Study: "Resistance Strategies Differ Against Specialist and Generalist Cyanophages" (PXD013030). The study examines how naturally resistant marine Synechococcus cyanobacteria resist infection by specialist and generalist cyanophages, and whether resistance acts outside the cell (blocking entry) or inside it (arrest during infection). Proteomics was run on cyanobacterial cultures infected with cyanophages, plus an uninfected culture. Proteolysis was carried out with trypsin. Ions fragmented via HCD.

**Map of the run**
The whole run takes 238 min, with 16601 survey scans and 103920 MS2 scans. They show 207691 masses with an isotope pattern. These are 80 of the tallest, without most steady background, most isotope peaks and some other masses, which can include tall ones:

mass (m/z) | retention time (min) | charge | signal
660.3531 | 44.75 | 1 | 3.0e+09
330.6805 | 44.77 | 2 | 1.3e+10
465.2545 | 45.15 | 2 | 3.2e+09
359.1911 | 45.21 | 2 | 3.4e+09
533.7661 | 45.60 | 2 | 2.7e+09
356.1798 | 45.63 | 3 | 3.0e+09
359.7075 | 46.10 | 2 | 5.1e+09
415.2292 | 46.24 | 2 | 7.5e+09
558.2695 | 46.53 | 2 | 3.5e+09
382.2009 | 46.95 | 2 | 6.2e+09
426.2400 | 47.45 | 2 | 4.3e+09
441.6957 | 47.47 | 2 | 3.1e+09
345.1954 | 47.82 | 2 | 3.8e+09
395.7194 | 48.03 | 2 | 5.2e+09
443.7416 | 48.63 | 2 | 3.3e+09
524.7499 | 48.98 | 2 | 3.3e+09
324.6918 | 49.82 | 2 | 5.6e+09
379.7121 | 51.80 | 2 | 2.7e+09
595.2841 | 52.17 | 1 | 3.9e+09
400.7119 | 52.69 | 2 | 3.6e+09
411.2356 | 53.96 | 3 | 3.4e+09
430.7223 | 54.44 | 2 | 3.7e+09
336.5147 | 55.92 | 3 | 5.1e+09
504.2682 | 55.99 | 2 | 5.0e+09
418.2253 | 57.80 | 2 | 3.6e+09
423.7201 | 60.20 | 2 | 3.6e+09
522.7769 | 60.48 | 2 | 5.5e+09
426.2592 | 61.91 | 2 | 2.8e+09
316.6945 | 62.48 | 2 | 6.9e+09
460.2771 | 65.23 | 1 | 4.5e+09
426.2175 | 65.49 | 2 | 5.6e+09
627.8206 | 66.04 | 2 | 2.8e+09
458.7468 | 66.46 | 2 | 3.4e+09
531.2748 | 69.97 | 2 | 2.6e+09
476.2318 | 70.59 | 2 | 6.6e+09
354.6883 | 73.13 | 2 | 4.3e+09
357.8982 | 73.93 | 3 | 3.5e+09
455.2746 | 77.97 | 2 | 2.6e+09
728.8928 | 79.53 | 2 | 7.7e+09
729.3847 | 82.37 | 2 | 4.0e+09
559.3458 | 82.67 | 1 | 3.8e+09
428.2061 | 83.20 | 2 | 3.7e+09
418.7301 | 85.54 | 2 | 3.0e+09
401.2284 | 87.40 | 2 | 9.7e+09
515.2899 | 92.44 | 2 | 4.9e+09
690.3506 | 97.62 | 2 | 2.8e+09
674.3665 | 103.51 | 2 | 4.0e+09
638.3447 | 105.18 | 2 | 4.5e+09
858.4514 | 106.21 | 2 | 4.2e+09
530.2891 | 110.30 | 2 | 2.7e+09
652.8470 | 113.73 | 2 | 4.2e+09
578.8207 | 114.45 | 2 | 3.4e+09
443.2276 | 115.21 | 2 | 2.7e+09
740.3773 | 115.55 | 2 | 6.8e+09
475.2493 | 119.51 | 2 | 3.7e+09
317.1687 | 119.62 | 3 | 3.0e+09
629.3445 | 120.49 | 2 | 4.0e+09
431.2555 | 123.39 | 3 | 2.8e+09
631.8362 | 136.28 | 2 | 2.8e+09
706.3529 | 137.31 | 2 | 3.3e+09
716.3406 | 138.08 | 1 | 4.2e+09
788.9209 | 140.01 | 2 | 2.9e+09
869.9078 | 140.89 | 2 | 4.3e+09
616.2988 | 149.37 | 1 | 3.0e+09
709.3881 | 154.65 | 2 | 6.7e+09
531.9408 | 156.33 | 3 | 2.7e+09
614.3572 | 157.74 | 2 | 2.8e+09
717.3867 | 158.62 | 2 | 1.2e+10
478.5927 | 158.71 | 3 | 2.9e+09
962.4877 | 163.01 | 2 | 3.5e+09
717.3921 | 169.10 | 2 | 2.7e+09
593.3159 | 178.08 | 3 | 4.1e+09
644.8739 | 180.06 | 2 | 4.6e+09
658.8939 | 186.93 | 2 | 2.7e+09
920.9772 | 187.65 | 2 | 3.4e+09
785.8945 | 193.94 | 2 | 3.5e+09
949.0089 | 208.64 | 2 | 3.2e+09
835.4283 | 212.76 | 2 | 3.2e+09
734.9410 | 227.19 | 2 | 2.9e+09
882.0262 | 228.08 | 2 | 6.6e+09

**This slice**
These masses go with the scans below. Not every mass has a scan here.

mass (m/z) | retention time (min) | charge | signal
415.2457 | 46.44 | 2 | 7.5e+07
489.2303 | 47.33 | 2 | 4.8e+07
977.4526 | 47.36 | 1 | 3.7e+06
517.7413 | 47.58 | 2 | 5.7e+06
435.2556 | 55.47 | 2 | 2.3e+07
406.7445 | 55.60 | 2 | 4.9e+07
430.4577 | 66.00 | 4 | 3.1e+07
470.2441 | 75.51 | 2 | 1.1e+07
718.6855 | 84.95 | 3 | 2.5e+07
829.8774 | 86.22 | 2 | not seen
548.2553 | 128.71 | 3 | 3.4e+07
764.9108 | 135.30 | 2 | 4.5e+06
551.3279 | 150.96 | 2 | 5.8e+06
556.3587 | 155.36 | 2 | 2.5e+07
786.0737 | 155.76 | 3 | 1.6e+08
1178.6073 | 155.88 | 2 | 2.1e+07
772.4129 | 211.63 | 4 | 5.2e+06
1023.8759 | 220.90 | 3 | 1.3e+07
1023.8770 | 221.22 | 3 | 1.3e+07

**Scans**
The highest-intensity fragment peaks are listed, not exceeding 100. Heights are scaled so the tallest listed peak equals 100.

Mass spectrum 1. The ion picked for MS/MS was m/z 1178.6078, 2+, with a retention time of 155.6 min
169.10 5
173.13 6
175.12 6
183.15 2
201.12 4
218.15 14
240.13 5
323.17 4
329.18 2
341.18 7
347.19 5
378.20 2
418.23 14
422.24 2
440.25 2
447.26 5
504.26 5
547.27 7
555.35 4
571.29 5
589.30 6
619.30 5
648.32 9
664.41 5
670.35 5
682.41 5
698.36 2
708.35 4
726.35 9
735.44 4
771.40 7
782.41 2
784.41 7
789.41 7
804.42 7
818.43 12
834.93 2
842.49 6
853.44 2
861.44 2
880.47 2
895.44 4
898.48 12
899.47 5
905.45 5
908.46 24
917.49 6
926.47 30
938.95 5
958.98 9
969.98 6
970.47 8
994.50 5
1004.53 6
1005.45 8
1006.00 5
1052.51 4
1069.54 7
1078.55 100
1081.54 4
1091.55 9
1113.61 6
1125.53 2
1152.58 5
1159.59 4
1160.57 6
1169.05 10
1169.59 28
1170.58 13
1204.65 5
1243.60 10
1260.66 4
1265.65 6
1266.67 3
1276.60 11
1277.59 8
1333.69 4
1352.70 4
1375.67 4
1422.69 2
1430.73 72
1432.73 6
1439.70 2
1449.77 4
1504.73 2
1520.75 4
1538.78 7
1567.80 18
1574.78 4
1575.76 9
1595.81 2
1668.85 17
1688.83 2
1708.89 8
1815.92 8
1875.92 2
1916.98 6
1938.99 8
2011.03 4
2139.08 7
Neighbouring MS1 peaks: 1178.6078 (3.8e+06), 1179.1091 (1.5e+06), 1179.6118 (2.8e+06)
Rank 1: SIPAATFTHPEISSVGLTEAEAK
Match confidence: very high, 99%
Not ruled out: nothing close
Peak labels: internal PA (169.10) | a2 (173.13) | b2 (201.12) | y2 (218.15) | internal PAA (240.13) | y3-H2O (329.18) | internal PAAT (341.18) | y3 (347.19) | y4 (418.23) | b5-H2O (422.24) | b5 (440.25) | y5 (547.27) | internal PAATFT (589.30) | y6 (648.32) | b7-H2O (670.35) | b8-H2O (771.40) | y15^2+ (784.41) | b8 (789.41) | y8 (818.43) | y16^2+ (834.93) | a9 (898.48) | y9-H2O (899.47) | y17^2+ (908.46) | y9 (917.49) | b9 (926.47) | y18^2+ (958.98) | b19^2+ (969.98) | y19^2+ (994.50) | y10 (1004.53) | y21-H2O^2+ (1069.54) | y21^2+ (1078.55) | y11 (1091.55) | b11 (1152.58) | precursor-H2O^2+ (1169.59) | y12 (1204.65) | b12 (1265.65) | y13 (1333.69) | b13 (1352.70) | y14 (1430.73) | b14 (1439.70) | b15-H2O (1520.75) | b15 (1538.78) | y15 (1567.80) | b16 (1595.81) | y16 (1668.85) | b17 (1708.89) | y17 (1815.92) | y18 (1916.98) | b19 (1938.99) | b21 (2139.08)

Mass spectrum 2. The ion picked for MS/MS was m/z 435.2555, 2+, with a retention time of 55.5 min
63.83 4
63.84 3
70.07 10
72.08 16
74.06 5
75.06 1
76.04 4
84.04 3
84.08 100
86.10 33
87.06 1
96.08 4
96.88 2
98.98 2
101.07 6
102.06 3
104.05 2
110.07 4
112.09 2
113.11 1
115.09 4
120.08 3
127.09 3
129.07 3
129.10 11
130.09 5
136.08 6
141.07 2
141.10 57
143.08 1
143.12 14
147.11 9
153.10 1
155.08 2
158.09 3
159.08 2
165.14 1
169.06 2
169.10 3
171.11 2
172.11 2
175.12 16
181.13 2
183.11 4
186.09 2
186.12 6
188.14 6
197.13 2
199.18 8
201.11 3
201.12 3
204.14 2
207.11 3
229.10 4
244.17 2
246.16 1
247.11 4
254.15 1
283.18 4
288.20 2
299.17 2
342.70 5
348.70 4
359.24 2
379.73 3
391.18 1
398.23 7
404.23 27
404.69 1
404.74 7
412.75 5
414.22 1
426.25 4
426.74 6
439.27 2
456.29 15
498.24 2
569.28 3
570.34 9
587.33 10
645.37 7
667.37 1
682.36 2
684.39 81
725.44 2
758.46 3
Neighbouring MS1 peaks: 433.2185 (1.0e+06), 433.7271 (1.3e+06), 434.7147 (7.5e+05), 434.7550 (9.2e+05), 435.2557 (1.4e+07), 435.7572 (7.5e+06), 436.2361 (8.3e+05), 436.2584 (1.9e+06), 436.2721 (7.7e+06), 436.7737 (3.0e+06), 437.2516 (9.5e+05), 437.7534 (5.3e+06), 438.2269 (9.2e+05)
Rank 1: K(cam)PMPALR
Match confidence: low, 60%
Not ruled out: (cam)-KPMPALR [very low, 30%]
The site of the modification is ambiguous.
Peak labels (first sequence): immonium P (70.07) | immonium L/I (86.10) | immonium M (104.05) | immonium R-NH3 (112.09) | y1-NH3 (158.09) | y1 (175.12) | b2 (283.18) | y2 (288.20) | y6^2+ (342.70) | y3 (359.24) | b3 (414.22) | precursor-H2O^2+ (426.25) | precursor-NH3^2+ (426.74) | y4-NH3 (439.27) | y4 (456.29) | y5 (587.33) | y6-NH3 (667.37) | y6 (684.39)

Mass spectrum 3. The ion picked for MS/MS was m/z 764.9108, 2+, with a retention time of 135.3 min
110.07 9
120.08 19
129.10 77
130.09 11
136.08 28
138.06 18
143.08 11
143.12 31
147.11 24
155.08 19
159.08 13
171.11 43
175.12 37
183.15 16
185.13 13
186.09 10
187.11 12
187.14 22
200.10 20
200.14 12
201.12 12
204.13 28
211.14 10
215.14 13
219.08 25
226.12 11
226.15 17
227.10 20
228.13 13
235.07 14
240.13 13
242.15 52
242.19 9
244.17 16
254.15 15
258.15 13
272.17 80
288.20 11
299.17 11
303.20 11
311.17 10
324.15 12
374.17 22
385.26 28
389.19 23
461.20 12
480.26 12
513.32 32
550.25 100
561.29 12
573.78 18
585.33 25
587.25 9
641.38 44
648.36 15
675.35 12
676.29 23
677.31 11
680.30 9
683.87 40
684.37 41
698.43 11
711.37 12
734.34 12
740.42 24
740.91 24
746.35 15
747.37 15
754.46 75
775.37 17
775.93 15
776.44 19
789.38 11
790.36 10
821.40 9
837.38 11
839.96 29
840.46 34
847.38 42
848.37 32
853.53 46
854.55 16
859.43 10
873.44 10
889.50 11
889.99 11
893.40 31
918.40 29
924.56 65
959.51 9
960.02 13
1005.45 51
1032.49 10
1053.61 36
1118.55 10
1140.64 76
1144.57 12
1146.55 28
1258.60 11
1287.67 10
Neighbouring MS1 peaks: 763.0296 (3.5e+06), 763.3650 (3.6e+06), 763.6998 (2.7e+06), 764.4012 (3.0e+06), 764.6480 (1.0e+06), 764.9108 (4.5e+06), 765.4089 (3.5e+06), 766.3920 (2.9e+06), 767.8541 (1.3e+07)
Rank 1: VAAM(ox)SEAVLQQLPR
Match confidence: very high, 99%
Not ruled out: nothing close
Peak labels: a2 (143.12) | b2 (171.11) | y1 (175.12) | b3 (242.15) | y2 (272.17) | y3 (385.26) | b4 (389.19) | y4 (513.32) | b6-H2O (587.25) | y5 (641.38) | b7 (676.29) | b8-CH4SO (711.37) | y6 (754.46) | b8 (775.37) | y7 (853.53) | y8 (924.56) | y9 (1053.61) | y10 (1140.64) | b11 (1144.57) | y11 (1287.67)

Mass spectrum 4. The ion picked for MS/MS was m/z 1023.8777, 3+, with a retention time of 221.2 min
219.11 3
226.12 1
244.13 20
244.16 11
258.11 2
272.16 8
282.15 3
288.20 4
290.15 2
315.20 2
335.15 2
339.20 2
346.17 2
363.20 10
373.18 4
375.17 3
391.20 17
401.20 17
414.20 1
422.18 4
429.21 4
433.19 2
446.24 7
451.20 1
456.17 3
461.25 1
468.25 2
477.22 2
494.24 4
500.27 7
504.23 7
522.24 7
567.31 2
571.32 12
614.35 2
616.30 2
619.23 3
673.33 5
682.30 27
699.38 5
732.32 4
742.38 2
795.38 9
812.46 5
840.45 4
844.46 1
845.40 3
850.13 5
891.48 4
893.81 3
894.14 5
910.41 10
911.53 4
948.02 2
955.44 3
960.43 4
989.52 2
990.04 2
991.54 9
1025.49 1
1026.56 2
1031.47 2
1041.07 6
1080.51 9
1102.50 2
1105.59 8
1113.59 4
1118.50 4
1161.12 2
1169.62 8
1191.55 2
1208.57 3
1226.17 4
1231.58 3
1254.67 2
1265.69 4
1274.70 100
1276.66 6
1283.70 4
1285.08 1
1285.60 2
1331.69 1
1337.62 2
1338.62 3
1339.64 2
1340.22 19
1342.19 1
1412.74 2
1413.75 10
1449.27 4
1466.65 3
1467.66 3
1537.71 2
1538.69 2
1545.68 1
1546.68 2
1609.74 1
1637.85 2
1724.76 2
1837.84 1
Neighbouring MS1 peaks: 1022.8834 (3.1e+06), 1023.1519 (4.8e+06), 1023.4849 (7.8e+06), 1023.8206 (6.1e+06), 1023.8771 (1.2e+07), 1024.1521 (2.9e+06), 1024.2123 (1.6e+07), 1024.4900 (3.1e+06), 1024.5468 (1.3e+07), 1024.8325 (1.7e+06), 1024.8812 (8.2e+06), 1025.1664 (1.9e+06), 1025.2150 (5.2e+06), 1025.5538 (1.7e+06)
Rank 1: TAAFMPLQEVSINRVEGLSDVLQPGEIR
Match confidence: very high, 99%
Not ruled out: nothing close
Peak labels: internal AF (219.11) | b3-H2O (226.12) | b3 (244.13) | internal QE (258.11) | y2 (288.20) | internal AAF (290.15) | internal PLQ (339.20) | a4 (363.20) | b4-H2O (373.18) | b4 (391.20) | internal PLQE (468.25) | a5 (494.24) | b5-H2O (504.23) | b5 (522.24) | internal PLQEV (567.31) | y5 (571.32) | y6 (699.38) | y7 (812.46) | y16^2+ (891.48) | y8 (911.53) | y17^2+ (948.02) | y18^2+ (991.54) | y9 (1026.56) | y19^2+ (1041.07) | y20^2+ (1105.59) | y10 (1113.59) | y21-NH3^2+ (1161.12) | y21^2+ (1169.62) | y22^2+ (1226.17) | y12-H2O (1265.69) | y23^2+ (1274.70) | y12 (1283.70) | y24-NH3^2+ (1331.69) | y24^2+ (1340.22) | y13 (1412.74) | y25^2+ (1413.75) | y26^2+ (1449.27)

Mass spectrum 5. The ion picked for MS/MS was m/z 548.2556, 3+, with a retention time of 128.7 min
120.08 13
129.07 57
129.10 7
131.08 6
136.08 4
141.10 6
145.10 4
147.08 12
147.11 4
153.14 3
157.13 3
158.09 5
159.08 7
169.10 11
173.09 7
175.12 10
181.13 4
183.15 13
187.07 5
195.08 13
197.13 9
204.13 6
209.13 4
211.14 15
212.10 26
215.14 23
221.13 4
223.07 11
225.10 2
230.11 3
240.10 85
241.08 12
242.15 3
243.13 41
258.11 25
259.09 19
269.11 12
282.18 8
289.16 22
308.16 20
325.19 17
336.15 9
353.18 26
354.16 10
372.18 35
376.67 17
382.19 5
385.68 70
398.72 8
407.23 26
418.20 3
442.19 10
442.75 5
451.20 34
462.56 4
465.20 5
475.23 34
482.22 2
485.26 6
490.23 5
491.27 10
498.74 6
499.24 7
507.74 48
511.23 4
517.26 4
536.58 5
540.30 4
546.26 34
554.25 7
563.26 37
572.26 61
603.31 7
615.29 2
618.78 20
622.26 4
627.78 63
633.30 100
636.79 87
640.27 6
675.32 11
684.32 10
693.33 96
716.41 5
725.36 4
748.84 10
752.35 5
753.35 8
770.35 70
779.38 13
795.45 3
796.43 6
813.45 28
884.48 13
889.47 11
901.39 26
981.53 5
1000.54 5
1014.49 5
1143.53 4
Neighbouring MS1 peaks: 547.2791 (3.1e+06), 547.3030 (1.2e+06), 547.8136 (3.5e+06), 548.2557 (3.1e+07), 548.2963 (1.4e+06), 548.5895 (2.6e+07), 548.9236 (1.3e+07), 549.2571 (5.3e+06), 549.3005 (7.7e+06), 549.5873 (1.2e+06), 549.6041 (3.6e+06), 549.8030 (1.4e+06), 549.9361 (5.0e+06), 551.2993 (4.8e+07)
Rank 1: EQLEELMHSAGEGGR
Match confidence: very high, 99%
Not ruled out: nothing close
Peak labels: internal AG (129.07) | internal SA-CO (131.08) | y1-NH3 (158.09) | internal SA (159.08) | y1 (175.12) | internal GE (187.07) | internal LE-CO (215.14) | internal HS (225.10) | a2 (230.11) | b2-H2O (240.10) | b2-NH3 (241.08) | internal QL (242.15) | internal LE (243.13) | b2 (258.11) | internal EE (259.09) | internal MH (269.11) | y3 (289.16) | b3-H2O (353.18) | internal LEE (372.18) | y8-H2O^2+ (376.67) | internal LMH (382.19) | y8^2+ (385.68) | y4 (418.20) | y9-H2O^2+ (442.19) | y9^2+ (451.20) | y13^3+ (462.56) | y5 (475.23) | b4-H2O (482.22) | internal LEEL (485.26) | y10-H2O^2+ (498.74) | y10-NH3^2+ (499.24) | y10^2+ (507.74) | internal ELMH (511.23) | y6 (546.26) | y11-H2O^2+ (563.26) | y11^2+ (572.26) | y7-H2O (615.29) | y12-H2O^2+ (627.78) | y7 (633.30) | y12^2+ (636.79) | y13-H2O^2+ (684.32) | y13^2+ (693.33) | y14-NH3^2+ (748.84) | y8-H2O (752.35) | y8 (770.35) | y9 (901.39) | y11 (1143.53)
Another precursor seems to contribute: LPAPILDEAR/2 at m/z 547.81, with b2 (211.14) | b3 (282.18) | y4 (490.23) | y5 (603.31) | y7 (813.45) | y8 (884.48) | y9 (981.53)

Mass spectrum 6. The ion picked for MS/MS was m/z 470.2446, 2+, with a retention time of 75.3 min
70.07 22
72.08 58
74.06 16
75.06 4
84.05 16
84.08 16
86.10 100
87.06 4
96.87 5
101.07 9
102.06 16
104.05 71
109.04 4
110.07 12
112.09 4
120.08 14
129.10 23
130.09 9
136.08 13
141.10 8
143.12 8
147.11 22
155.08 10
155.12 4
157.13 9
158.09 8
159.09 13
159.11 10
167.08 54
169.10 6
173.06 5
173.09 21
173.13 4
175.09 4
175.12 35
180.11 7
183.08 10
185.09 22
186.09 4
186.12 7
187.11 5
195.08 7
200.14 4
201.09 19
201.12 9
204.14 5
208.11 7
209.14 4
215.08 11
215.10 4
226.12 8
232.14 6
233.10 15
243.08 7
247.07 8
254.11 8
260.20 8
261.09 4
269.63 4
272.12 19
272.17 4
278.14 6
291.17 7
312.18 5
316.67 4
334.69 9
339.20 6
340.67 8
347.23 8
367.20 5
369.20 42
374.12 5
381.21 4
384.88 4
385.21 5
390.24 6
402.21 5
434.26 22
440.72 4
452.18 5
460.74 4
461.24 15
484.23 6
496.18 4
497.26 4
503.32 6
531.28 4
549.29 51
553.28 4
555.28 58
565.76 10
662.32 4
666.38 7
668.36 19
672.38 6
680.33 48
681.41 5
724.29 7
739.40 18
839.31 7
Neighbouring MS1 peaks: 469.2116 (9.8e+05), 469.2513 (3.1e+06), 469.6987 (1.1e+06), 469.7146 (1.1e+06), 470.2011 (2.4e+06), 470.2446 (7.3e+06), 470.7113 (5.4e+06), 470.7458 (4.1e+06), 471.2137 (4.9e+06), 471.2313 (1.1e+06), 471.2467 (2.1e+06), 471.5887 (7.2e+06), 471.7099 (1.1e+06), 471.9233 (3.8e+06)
Rank 1: EAALWGHR
Match confidence: very high, 99%
Not ruled out: nothing close
Peak labels: immonium E-H2O (84.05) | immonium L/I (86.10) | a1 (102.06) | immonium H (110.07) | immonium R-NH3 (112.09) | y1-NH3 (158.09) | immonium W (159.09) | a2 (173.09) | y1 (175.12) | b2-H2O (183.08) | b2 (201.09) | b3-H2O (254.11) | y4-NH3^2+ (269.63) | b3 (272.12) | y4^2+ (278.14) | y2 (312.18) | y5^2+ (334.69) | b4-H2O (367.20) | y3 (369.20) | precursor-H2O^2+ (461.24) | b5-H2O (553.28) | y4 (555.28) | y5 (668.36) | y6 (739.40)

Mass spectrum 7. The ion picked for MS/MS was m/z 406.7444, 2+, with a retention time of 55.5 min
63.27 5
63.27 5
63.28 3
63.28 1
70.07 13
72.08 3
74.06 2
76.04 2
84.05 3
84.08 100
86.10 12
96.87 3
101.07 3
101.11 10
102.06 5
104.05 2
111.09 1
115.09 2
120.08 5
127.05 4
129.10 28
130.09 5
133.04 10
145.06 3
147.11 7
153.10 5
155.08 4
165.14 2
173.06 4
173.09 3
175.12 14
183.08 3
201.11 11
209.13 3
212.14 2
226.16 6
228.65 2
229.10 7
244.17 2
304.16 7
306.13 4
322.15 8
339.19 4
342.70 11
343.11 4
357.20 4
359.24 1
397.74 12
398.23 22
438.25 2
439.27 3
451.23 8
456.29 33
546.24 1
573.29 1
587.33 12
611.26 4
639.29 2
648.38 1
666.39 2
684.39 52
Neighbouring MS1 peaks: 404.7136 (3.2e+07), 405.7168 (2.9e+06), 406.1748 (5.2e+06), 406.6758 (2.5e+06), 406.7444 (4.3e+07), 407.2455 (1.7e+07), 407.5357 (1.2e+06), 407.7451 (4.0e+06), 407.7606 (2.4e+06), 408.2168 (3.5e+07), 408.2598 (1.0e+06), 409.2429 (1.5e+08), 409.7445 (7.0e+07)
Rank 1: KPMPALR
Match confidence: very high, 99%
Not ruled out: nothing close
Peak labels: immonium P (70.07) | immonium K-NH3 (84.08) | immonium L/I (86.10) | a1 (101.11) | immonium M (104.05) | y1 (175.12) | internal PM-CO (201.11) | b2-NH3 (209.13) | b2 (226.16) | y4^2+ (228.65) | internal PM (229.10) | b3-H2O (339.19) | y6^2+ (342.70) | b3 (357.20) | y3 (359.24) | precursor-NH3^2+ (398.23) | y4-NH3 (439.27) | y4 (456.29) | y5 (587.33) | y6 (684.39)

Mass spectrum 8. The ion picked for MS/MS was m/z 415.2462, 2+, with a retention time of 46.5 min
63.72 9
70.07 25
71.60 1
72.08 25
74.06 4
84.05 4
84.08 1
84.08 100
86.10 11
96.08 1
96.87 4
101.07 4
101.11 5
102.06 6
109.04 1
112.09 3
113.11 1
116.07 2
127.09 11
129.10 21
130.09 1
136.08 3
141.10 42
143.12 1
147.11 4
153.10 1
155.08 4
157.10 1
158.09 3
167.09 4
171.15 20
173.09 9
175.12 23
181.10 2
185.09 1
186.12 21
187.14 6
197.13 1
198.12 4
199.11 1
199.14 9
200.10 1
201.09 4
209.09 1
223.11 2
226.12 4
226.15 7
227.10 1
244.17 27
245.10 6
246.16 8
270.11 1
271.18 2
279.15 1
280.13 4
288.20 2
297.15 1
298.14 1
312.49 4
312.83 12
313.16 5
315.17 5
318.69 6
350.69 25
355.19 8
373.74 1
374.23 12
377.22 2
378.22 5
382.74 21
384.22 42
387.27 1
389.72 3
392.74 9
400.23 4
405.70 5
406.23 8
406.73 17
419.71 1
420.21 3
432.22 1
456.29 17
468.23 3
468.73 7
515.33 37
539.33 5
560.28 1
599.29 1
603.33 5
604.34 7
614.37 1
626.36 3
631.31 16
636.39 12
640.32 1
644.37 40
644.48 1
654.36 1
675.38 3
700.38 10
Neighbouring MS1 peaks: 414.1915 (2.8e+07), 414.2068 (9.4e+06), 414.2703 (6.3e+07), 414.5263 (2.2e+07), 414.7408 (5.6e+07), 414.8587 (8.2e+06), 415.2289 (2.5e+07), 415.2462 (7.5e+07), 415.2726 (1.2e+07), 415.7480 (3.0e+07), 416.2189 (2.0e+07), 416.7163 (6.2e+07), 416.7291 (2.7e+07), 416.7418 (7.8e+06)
Rank 1: KPM(ox)PALR at M+1
Match confidence: moderate, 65%
Not ruled out: nothing close
Peak labels: immonium P (70.07) | immonium K-NH3 (84.08) | immonium L/I (86.10) | a1 (101.11) | immonium R-NH3 (112.09) | y1-NH3 (158.09) | y1 (175.12) | b2 (226.15) | y2-NH3 (271.18) | y2 (288.20) | y6-CH4SO^2+ (318.69) | y6^2+ (350.69) | precursor-CH4SO^2+ (382.74) | precursor-NH3^2+ (406.23) | precursor-NH3^2+ iso1 (406.73) | y4 (456.29) | y5-CH4SO (539.33) | y5 (603.33) | y6-CH4SO (636.39) | b6 (654.36) | y6 (700.38)

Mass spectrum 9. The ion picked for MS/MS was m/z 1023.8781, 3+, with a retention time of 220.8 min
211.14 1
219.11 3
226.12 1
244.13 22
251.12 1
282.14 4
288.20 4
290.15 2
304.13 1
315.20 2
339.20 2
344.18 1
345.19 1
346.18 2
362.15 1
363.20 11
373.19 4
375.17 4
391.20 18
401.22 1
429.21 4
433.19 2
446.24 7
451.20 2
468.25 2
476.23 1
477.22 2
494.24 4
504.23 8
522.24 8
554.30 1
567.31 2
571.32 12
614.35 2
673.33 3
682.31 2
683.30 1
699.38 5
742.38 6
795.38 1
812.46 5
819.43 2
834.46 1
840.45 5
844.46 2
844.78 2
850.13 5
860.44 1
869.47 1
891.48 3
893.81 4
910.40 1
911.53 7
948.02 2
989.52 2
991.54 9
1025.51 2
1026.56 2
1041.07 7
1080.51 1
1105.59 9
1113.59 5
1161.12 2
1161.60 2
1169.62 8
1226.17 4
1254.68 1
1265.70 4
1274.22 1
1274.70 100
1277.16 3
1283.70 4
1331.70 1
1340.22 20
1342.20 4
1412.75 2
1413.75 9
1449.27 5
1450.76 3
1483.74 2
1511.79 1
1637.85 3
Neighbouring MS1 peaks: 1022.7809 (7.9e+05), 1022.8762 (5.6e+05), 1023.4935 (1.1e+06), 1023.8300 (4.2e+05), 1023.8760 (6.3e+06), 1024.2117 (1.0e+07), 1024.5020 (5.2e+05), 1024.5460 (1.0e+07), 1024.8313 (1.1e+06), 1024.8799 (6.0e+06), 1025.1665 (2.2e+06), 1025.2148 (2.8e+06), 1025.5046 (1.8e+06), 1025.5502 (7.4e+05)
The same precursor as scan 4 and at about the same time. Recurring here: scan 4's y19^2+, y20^2+, y21^2+, y22^2+, y23^2+, y24^2+, y25^2+ and y26^2+.
Rank 1: TAAFMPLQEVSINRVEGLSDVLQPGEIR
Match confidence: very high, 99%
Not ruled out: nothing close
Peak labels: internal PL (211.14) | internal AF (219.11) | b3-H2O (226.12) | b3 (244.13) | y2 (288.20) | internal AAF (290.15) | internal PLQ (339.20) | a4 (363.20) | b4-H2O (373.19) | b4 (391.20) | internal PLQE (468.25) | a5 (494.24) | b5-H2O (504.23) | b5 (522.24) | y5-NH3 (554.30) | internal PLQEV (567.31) | y5 (571.32) | y6 (699.38) | y7 (812.46) | y15^2+ (834.46) | b8 (860.44) | y16^2+ (891.48) | y8 (911.53) | y17^2+ (948.02) | y18^2+ (991.54) | y9 (1026.56) | y19^2+ (1041.07) | y20^2+ (1105.59) | y10 (1113.59) | y21-NH3^2+ (1161.12) | y21^2+ (1169.62) | y22^2+ (1226.17) | y23^2+ (1274.70) | y12 (1283.70) | y24-NH3^2+ (1331.70) | y24^2+ (1340.22) | y13 (1412.75) | y25^2+ (1413.75) | y26^2+ (1449.27) | y14 (1511.79)

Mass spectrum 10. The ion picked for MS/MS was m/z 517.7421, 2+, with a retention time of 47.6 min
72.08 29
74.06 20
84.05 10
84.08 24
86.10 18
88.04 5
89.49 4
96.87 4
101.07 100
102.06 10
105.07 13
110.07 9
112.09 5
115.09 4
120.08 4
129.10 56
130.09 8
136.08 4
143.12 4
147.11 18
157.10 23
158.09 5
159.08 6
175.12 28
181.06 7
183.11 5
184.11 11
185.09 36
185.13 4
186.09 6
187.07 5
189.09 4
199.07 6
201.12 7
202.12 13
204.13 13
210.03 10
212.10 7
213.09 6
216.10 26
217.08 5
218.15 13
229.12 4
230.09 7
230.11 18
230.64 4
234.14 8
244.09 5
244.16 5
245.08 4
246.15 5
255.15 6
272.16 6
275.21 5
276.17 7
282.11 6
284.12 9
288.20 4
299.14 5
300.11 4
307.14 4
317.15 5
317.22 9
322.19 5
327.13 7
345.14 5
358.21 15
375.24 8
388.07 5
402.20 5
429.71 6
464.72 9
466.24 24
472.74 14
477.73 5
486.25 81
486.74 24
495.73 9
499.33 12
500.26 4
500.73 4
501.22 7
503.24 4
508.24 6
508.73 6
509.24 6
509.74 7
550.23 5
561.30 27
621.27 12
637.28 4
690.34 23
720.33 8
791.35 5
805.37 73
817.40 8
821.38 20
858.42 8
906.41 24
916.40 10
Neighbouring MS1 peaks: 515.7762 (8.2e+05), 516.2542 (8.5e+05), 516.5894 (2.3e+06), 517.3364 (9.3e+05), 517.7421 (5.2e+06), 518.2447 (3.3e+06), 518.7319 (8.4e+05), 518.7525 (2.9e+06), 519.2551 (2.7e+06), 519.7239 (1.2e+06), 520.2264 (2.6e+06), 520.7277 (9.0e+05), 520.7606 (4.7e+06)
Rank 1: (cam)-ATDEGEVTR
Match confidence: moderate, 80%
Not ruled out: nothing close
Peak labels: immonium V (72.08) | immonium T (74.06) | immonium E-H2O (84.05) | immonium D (88.04) | a1 (101.07) | immonium E (102.06) | immonium R-NH3 (112.09) | y1-NH3 (158.09) | y1 (175.12) | a2 (202.12) | b2-H2O (212.10) | b2 (230.11) | y2 (276.17) | a3 (317.15) | b3-H2O (327.13) | b3 (345.14) | y3-NH3 (358.21) | y3 (375.24) | y5 (561.30) | y6 (690.34) | y7 (805.37) | y8 (906.41)

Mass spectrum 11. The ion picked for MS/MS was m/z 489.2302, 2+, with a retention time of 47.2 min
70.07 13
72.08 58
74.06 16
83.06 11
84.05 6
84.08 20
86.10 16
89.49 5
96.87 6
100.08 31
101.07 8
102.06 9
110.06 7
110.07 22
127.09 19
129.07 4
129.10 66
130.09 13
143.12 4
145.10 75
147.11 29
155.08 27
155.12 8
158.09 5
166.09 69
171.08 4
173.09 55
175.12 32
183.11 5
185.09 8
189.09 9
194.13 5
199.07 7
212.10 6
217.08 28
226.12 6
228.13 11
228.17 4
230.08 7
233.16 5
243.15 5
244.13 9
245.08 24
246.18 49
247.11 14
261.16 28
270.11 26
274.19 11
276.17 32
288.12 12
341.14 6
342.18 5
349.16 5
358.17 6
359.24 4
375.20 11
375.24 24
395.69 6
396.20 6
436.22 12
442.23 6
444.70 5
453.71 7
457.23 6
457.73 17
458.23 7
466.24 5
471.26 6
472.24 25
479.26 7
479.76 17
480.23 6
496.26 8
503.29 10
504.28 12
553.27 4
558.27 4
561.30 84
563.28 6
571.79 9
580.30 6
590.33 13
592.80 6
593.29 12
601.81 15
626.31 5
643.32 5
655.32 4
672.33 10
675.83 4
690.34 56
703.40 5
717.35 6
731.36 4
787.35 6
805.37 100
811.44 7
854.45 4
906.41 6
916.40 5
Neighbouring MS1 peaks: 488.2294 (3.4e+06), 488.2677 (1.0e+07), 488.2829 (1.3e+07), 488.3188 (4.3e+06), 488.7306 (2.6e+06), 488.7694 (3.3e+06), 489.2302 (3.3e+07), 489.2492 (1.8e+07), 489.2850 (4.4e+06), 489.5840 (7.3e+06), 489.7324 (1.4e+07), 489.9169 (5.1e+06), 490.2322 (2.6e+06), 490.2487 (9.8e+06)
Rank 1: ATDEGEVTR
Match confidence: very high, 99%
Not ruled out: nothing close
Peak labels: immonium V (72.08) | immonium T (74.06) | immonium E-H2O (84.05) | immonium E (102.06) | a2 (145.10) | b2-H2O (155.08) | y1-NH3 (158.09) | b2 (173.09) | y1 (175.12) | internal TD-CO (189.09) | internal TD-H2O (199.07) | internal TD (217.08) | y4-NH3^2+ (244.13) | internal DE (245.08) | b3-H2O (270.11) | y2 (276.17) | b3 (288.12) | y3 (375.24) | y8-H2O^2+ (444.70) | y8^2+ (453.71) | precursor-H2O^2+ (480.23) | y4 (504.28) | y5 (561.30) | y6-H2O (672.33) | y6 (690.34) | y7-H2O (787.35) | y7 (805.37) | y8 (906.41)

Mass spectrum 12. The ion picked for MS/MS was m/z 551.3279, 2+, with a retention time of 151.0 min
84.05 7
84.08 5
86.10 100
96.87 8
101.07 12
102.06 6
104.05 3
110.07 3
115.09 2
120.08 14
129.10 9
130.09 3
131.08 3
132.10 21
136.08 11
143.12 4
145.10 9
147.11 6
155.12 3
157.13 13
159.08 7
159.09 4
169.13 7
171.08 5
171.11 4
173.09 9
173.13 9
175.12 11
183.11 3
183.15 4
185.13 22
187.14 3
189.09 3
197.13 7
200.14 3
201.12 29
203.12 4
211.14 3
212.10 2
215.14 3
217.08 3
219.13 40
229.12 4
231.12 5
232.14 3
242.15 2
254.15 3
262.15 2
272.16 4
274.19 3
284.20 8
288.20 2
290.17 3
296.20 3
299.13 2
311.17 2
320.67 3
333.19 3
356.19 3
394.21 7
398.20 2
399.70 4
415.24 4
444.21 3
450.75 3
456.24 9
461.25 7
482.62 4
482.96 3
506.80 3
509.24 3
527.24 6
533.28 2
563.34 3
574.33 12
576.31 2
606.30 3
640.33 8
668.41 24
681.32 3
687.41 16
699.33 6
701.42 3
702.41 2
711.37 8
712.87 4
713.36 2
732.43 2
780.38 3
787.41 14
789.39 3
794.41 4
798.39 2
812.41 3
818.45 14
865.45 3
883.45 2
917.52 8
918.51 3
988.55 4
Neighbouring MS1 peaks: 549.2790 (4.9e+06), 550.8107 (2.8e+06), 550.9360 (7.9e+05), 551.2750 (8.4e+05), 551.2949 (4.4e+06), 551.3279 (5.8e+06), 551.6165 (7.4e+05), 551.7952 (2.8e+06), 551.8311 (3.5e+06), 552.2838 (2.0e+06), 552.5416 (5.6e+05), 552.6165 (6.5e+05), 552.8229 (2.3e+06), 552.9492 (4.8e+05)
Rank 1: LAVMLLQASR
Match confidence: very high, 99%
Not ruled out: nothing close
Peak labels: immonium Q-NH3 (84.05) | immonium L/I (86.10) | immonium Q (101.07) | immonium M (104.05) | a2 (157.13) | y1 (175.12) | b2 (185.13) | y2 (262.15) | b3 (284.20) | y3 (333.19) | b4 (415.24) | y8-NH3^2+ (450.75) | y4 (461.25) | y5 (574.33) | y6 (687.41) | y7 (818.45) | y8 (917.52) | y9 (988.55)

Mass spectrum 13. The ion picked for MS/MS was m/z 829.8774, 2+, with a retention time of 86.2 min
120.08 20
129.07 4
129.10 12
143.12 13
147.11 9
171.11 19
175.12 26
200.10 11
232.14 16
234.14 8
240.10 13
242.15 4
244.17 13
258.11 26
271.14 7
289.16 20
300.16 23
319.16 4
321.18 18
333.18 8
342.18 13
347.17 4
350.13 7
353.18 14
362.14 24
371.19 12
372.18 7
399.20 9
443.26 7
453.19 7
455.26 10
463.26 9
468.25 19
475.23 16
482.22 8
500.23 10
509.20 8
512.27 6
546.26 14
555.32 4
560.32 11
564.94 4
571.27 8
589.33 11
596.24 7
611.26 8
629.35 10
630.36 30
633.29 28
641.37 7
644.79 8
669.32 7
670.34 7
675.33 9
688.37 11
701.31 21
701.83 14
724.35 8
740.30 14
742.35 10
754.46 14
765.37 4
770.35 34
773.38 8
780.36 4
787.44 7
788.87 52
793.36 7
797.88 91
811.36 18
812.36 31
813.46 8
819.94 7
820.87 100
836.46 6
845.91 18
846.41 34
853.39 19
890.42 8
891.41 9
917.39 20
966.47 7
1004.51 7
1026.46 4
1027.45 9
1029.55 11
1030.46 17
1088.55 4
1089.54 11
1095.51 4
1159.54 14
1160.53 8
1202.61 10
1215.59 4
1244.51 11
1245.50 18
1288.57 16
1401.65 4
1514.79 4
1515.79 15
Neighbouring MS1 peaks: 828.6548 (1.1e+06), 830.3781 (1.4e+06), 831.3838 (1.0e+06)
Relative to scan 5, this peptide measures about 16.00 Da heavier. Shared peaks include that scan's b2, y1, y3, y5, y6, y7 and y8. Shifted by that mass, divided by the ion's charge: scan 5's y9 to 917.39, y12^2+ to 644.79.
Rank 1: EQLEELM(ox)HSAGEGGR
Match confidence: very high, 99%
Not ruled out: nothing close
Peak labels: y1 (175.12) | y2 (232.14) | b2-H2O (240.10) | b2 (258.11) | y3 (289.16) | b3-H2O (353.18) | b3 (371.19) | internal LEE (372.18) | y5 (475.23) | b4-H2O (482.22) | b4 (500.23) | y6 (546.26) | b5-H2O (611.26) | y7 (633.29) | y12^2+ (644.79) | b6-H2O (724.35) | b6 (742.35) | y8 (770.35) | precursor-CH4SO^2+ (797.88) | precursor-H2O^2+ (820.87) | y9-CH4SO (853.39) | y9 (917.39) | y10-CH4SO (966.47) | b8 (1026.46) | y10 (1030.46) | y12 (1288.57) | y13 (1401.65)

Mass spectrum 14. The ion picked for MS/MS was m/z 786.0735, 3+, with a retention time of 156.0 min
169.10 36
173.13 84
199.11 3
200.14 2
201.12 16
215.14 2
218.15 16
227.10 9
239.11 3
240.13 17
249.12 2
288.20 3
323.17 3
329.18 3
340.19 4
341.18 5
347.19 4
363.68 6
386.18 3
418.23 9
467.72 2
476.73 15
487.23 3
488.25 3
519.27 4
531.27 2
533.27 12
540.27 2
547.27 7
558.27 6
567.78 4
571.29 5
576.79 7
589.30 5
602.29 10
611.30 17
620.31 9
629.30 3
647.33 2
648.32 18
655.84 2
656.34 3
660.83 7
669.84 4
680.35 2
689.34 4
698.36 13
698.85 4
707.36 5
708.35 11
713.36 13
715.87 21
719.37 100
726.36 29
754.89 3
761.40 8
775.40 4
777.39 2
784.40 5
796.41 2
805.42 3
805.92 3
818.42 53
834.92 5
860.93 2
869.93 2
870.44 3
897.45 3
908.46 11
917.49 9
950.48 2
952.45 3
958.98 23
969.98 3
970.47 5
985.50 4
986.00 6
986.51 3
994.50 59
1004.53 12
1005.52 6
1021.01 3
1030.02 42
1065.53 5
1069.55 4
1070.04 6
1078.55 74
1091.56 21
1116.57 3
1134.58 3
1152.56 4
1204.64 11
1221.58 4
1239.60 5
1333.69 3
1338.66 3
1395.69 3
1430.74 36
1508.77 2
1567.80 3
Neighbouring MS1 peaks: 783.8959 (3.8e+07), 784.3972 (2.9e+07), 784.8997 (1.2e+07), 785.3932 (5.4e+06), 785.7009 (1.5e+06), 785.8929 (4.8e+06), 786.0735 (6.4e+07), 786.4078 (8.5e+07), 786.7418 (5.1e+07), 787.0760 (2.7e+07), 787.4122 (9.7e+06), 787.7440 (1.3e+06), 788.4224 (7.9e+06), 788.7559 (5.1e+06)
Same neutral mass as scan 1, in a different charge state and at about the same time. Recurring here: scan 1's y14, y15, y15^2+, y16^2+, y17^2+, y18^2+, y19^2+ and y21^2+.
Rank 1: SIPAATFTHPEISSVGLTEAEAK
Match confidence: very high, 99%
Not ruled out: nothing close
Peak labels: internal PA (169.10) | a2 (173.13) | internal PE-CO (199.11) | y2-H2O (200.14) | b2 (201.12) | internal LT (215.14) | y2 (218.15) | internal PE (227.10) | internal TH (239.11) | internal PAA (240.13) | internal TF (249.12) | y3-H2O (329.18) | internal PEI (340.19) | internal PAAT (341.18) | y3 (347.19) | internal FTH (386.18) | y4 (418.23) | internal TFTH (487.23) | internal PAATF (488.25) | y5 (547.27) | b11-H2O^2+ (567.78) | b11^2+ (576.79) | internal PAATFT (589.30) | y6 (648.32) | y14-NH3^2+ (707.36) | y14^2+ (715.87) | y21^3+ (719.37) | y7 (761.40) | y15-H2O^2+ (775.40) | y15^2+ (784.40) | y8 (818.42) | y16^2+ (834.92) | y17^2+ (908.46) | y9 (917.49) | y18^2+ (958.98) | y19-H2O^2+ (985.50) | y19-NH3^2+ (986.00) | y10-H2O (986.51) | y19^2+ (994.50) | y10 (1004.53) | b20^2+ (1005.52) | y20-H2O^2+ (1021.01) | y20^2+ (1030.02) | b21^2+ (1070.04) | y21^2+ (1078.55) | y11 (1091.56) | b11 (1152.56) | y12 (1204.64) | y13 (1333.69) | y14 (1430.74) | y15 (1567.80)

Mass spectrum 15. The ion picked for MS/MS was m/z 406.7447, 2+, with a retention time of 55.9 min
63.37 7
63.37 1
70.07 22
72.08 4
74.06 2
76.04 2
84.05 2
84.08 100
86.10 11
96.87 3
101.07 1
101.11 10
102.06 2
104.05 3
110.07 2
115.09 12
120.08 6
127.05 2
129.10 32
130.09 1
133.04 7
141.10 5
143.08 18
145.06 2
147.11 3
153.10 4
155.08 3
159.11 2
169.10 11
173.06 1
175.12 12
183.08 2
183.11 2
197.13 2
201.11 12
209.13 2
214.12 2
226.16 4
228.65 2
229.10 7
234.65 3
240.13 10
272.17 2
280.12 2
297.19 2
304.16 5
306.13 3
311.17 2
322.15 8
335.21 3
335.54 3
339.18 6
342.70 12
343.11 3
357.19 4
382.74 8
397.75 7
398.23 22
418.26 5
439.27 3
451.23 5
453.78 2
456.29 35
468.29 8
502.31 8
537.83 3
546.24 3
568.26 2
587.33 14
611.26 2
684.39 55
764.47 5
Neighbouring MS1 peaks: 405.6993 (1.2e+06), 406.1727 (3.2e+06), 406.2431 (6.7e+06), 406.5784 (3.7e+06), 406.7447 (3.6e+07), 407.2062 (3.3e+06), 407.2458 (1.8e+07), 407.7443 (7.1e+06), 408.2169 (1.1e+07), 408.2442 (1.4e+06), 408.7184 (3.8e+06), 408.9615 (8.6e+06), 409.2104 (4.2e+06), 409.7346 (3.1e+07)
Same precursor as scan 7 and at about the same time. The peaks in common include that scan's b2, b3, y1, y4, y4^2+, y5, y6 and y6^2+.
Rank 1: KPMPALR
Match confidence: very high, 98%
Not ruled out: nothing close
Peak labels: immonium P (70.07) | immonium K-NH3 (84.08) | immonium L/I (86.10) | a1 (101.11) | immonium M (104.05) | y1 (175.12) | b2-NH3 (209.13) | b2 (226.16) | y4^2+ (228.65) | b3-H2O (339.18) | y6^2+ (342.70) | b3 (357.19) | precursor-NH3^2+ (398.23) | y4-NH3 (439.27) | y4 (456.29) | y5 (587.33) | y6 (684.39)

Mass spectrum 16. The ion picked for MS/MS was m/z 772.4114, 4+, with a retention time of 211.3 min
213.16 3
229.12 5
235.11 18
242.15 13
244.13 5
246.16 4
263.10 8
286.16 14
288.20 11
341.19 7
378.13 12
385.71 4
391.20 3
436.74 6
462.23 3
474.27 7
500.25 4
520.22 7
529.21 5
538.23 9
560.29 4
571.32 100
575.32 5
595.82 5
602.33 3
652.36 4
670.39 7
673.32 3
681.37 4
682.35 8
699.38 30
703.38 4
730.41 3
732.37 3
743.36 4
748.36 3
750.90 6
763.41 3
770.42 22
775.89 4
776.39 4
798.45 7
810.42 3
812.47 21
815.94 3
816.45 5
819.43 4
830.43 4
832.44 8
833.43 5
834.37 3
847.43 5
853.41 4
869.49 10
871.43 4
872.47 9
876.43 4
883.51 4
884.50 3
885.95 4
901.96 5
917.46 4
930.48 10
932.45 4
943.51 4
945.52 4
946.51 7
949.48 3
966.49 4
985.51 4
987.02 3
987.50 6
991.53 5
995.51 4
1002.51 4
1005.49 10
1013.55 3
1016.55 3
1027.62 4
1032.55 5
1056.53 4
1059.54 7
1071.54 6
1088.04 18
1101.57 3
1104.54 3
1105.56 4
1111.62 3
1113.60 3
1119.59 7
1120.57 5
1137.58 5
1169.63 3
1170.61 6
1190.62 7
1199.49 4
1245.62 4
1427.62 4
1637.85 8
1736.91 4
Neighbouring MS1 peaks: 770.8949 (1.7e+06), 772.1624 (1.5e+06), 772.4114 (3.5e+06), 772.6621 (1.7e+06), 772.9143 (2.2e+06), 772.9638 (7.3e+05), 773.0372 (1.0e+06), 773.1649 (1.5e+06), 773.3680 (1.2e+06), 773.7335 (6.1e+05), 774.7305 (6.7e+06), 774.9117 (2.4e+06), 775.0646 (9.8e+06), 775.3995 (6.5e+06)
Rank 1: TAAFM(ox)PLQEVSINRVEGLSDVLQPGEIR at M+1
Match confidence: very high, 99%
Not ruled out: nothing close
Peak labels: internal VL (213.16) | internal EV (229.12) | internal LQ (242.15) | b3 (244.13) | y5^2+ (286.16) | y2 (288.20) | y6-H2O^2+ (341.19) | b4 (391.20) | y4 (474.27) | b5-H2O (520.22) | b5 (538.23) | y5 (571.32) | y6-H2O (681.37) | y6-NH3 (682.35) | y6 (699.38) | b7 (748.36) | y7 (812.47) | b8 (876.43) | b16^2+ (901.96) | b17^2+ (930.48) | b18^2+ (987.02) | y18^2+ (991.53) | y27^3+ (995.51) | b9 (1005.49) | y19-NH3^2+ (1032.55) | b20^2+ (1088.04) | b10 (1104.54) | y10 (1113.60) | b21^2+ (1137.58) | y21^2+ (1169.63)

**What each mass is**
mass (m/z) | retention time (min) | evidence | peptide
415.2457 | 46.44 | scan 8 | KPM(ox)PALR at M+1 (uncertain)
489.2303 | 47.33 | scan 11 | ATDEGEVTR
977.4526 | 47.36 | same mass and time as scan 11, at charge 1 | ATDEGEVTR
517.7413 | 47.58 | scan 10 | (cam)-ATDEGEVTR (uncertain)
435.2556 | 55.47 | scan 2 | K(cam)PMPALR (site uncertain)
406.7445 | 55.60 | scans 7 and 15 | KPMPALR
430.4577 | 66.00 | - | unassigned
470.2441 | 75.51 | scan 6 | EAALWGHR
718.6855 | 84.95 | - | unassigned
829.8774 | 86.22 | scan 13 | EQLEELM(ox)HSAGEGGR
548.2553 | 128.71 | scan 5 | EQLEELMHSAGEGGR
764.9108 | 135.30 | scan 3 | VAAM(ox)SEAVLQQLPR
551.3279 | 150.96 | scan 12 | LAVMLLQASR
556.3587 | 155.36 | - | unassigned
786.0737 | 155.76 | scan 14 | SIPAATFTHPEISSVGLTEAEAK
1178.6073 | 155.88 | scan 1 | SIPAATFTHPEISSVGLTEAEAK
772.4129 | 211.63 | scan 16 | TAAFM(ox)PLQEVSINRVEGLSDVLQPGEIR at M+1
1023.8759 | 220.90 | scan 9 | TAAFMPLQEVSINRVEGLSDVLQPGEIR
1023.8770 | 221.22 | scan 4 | TAAFMPLQEVSINRVEGLSDVLQPGEIR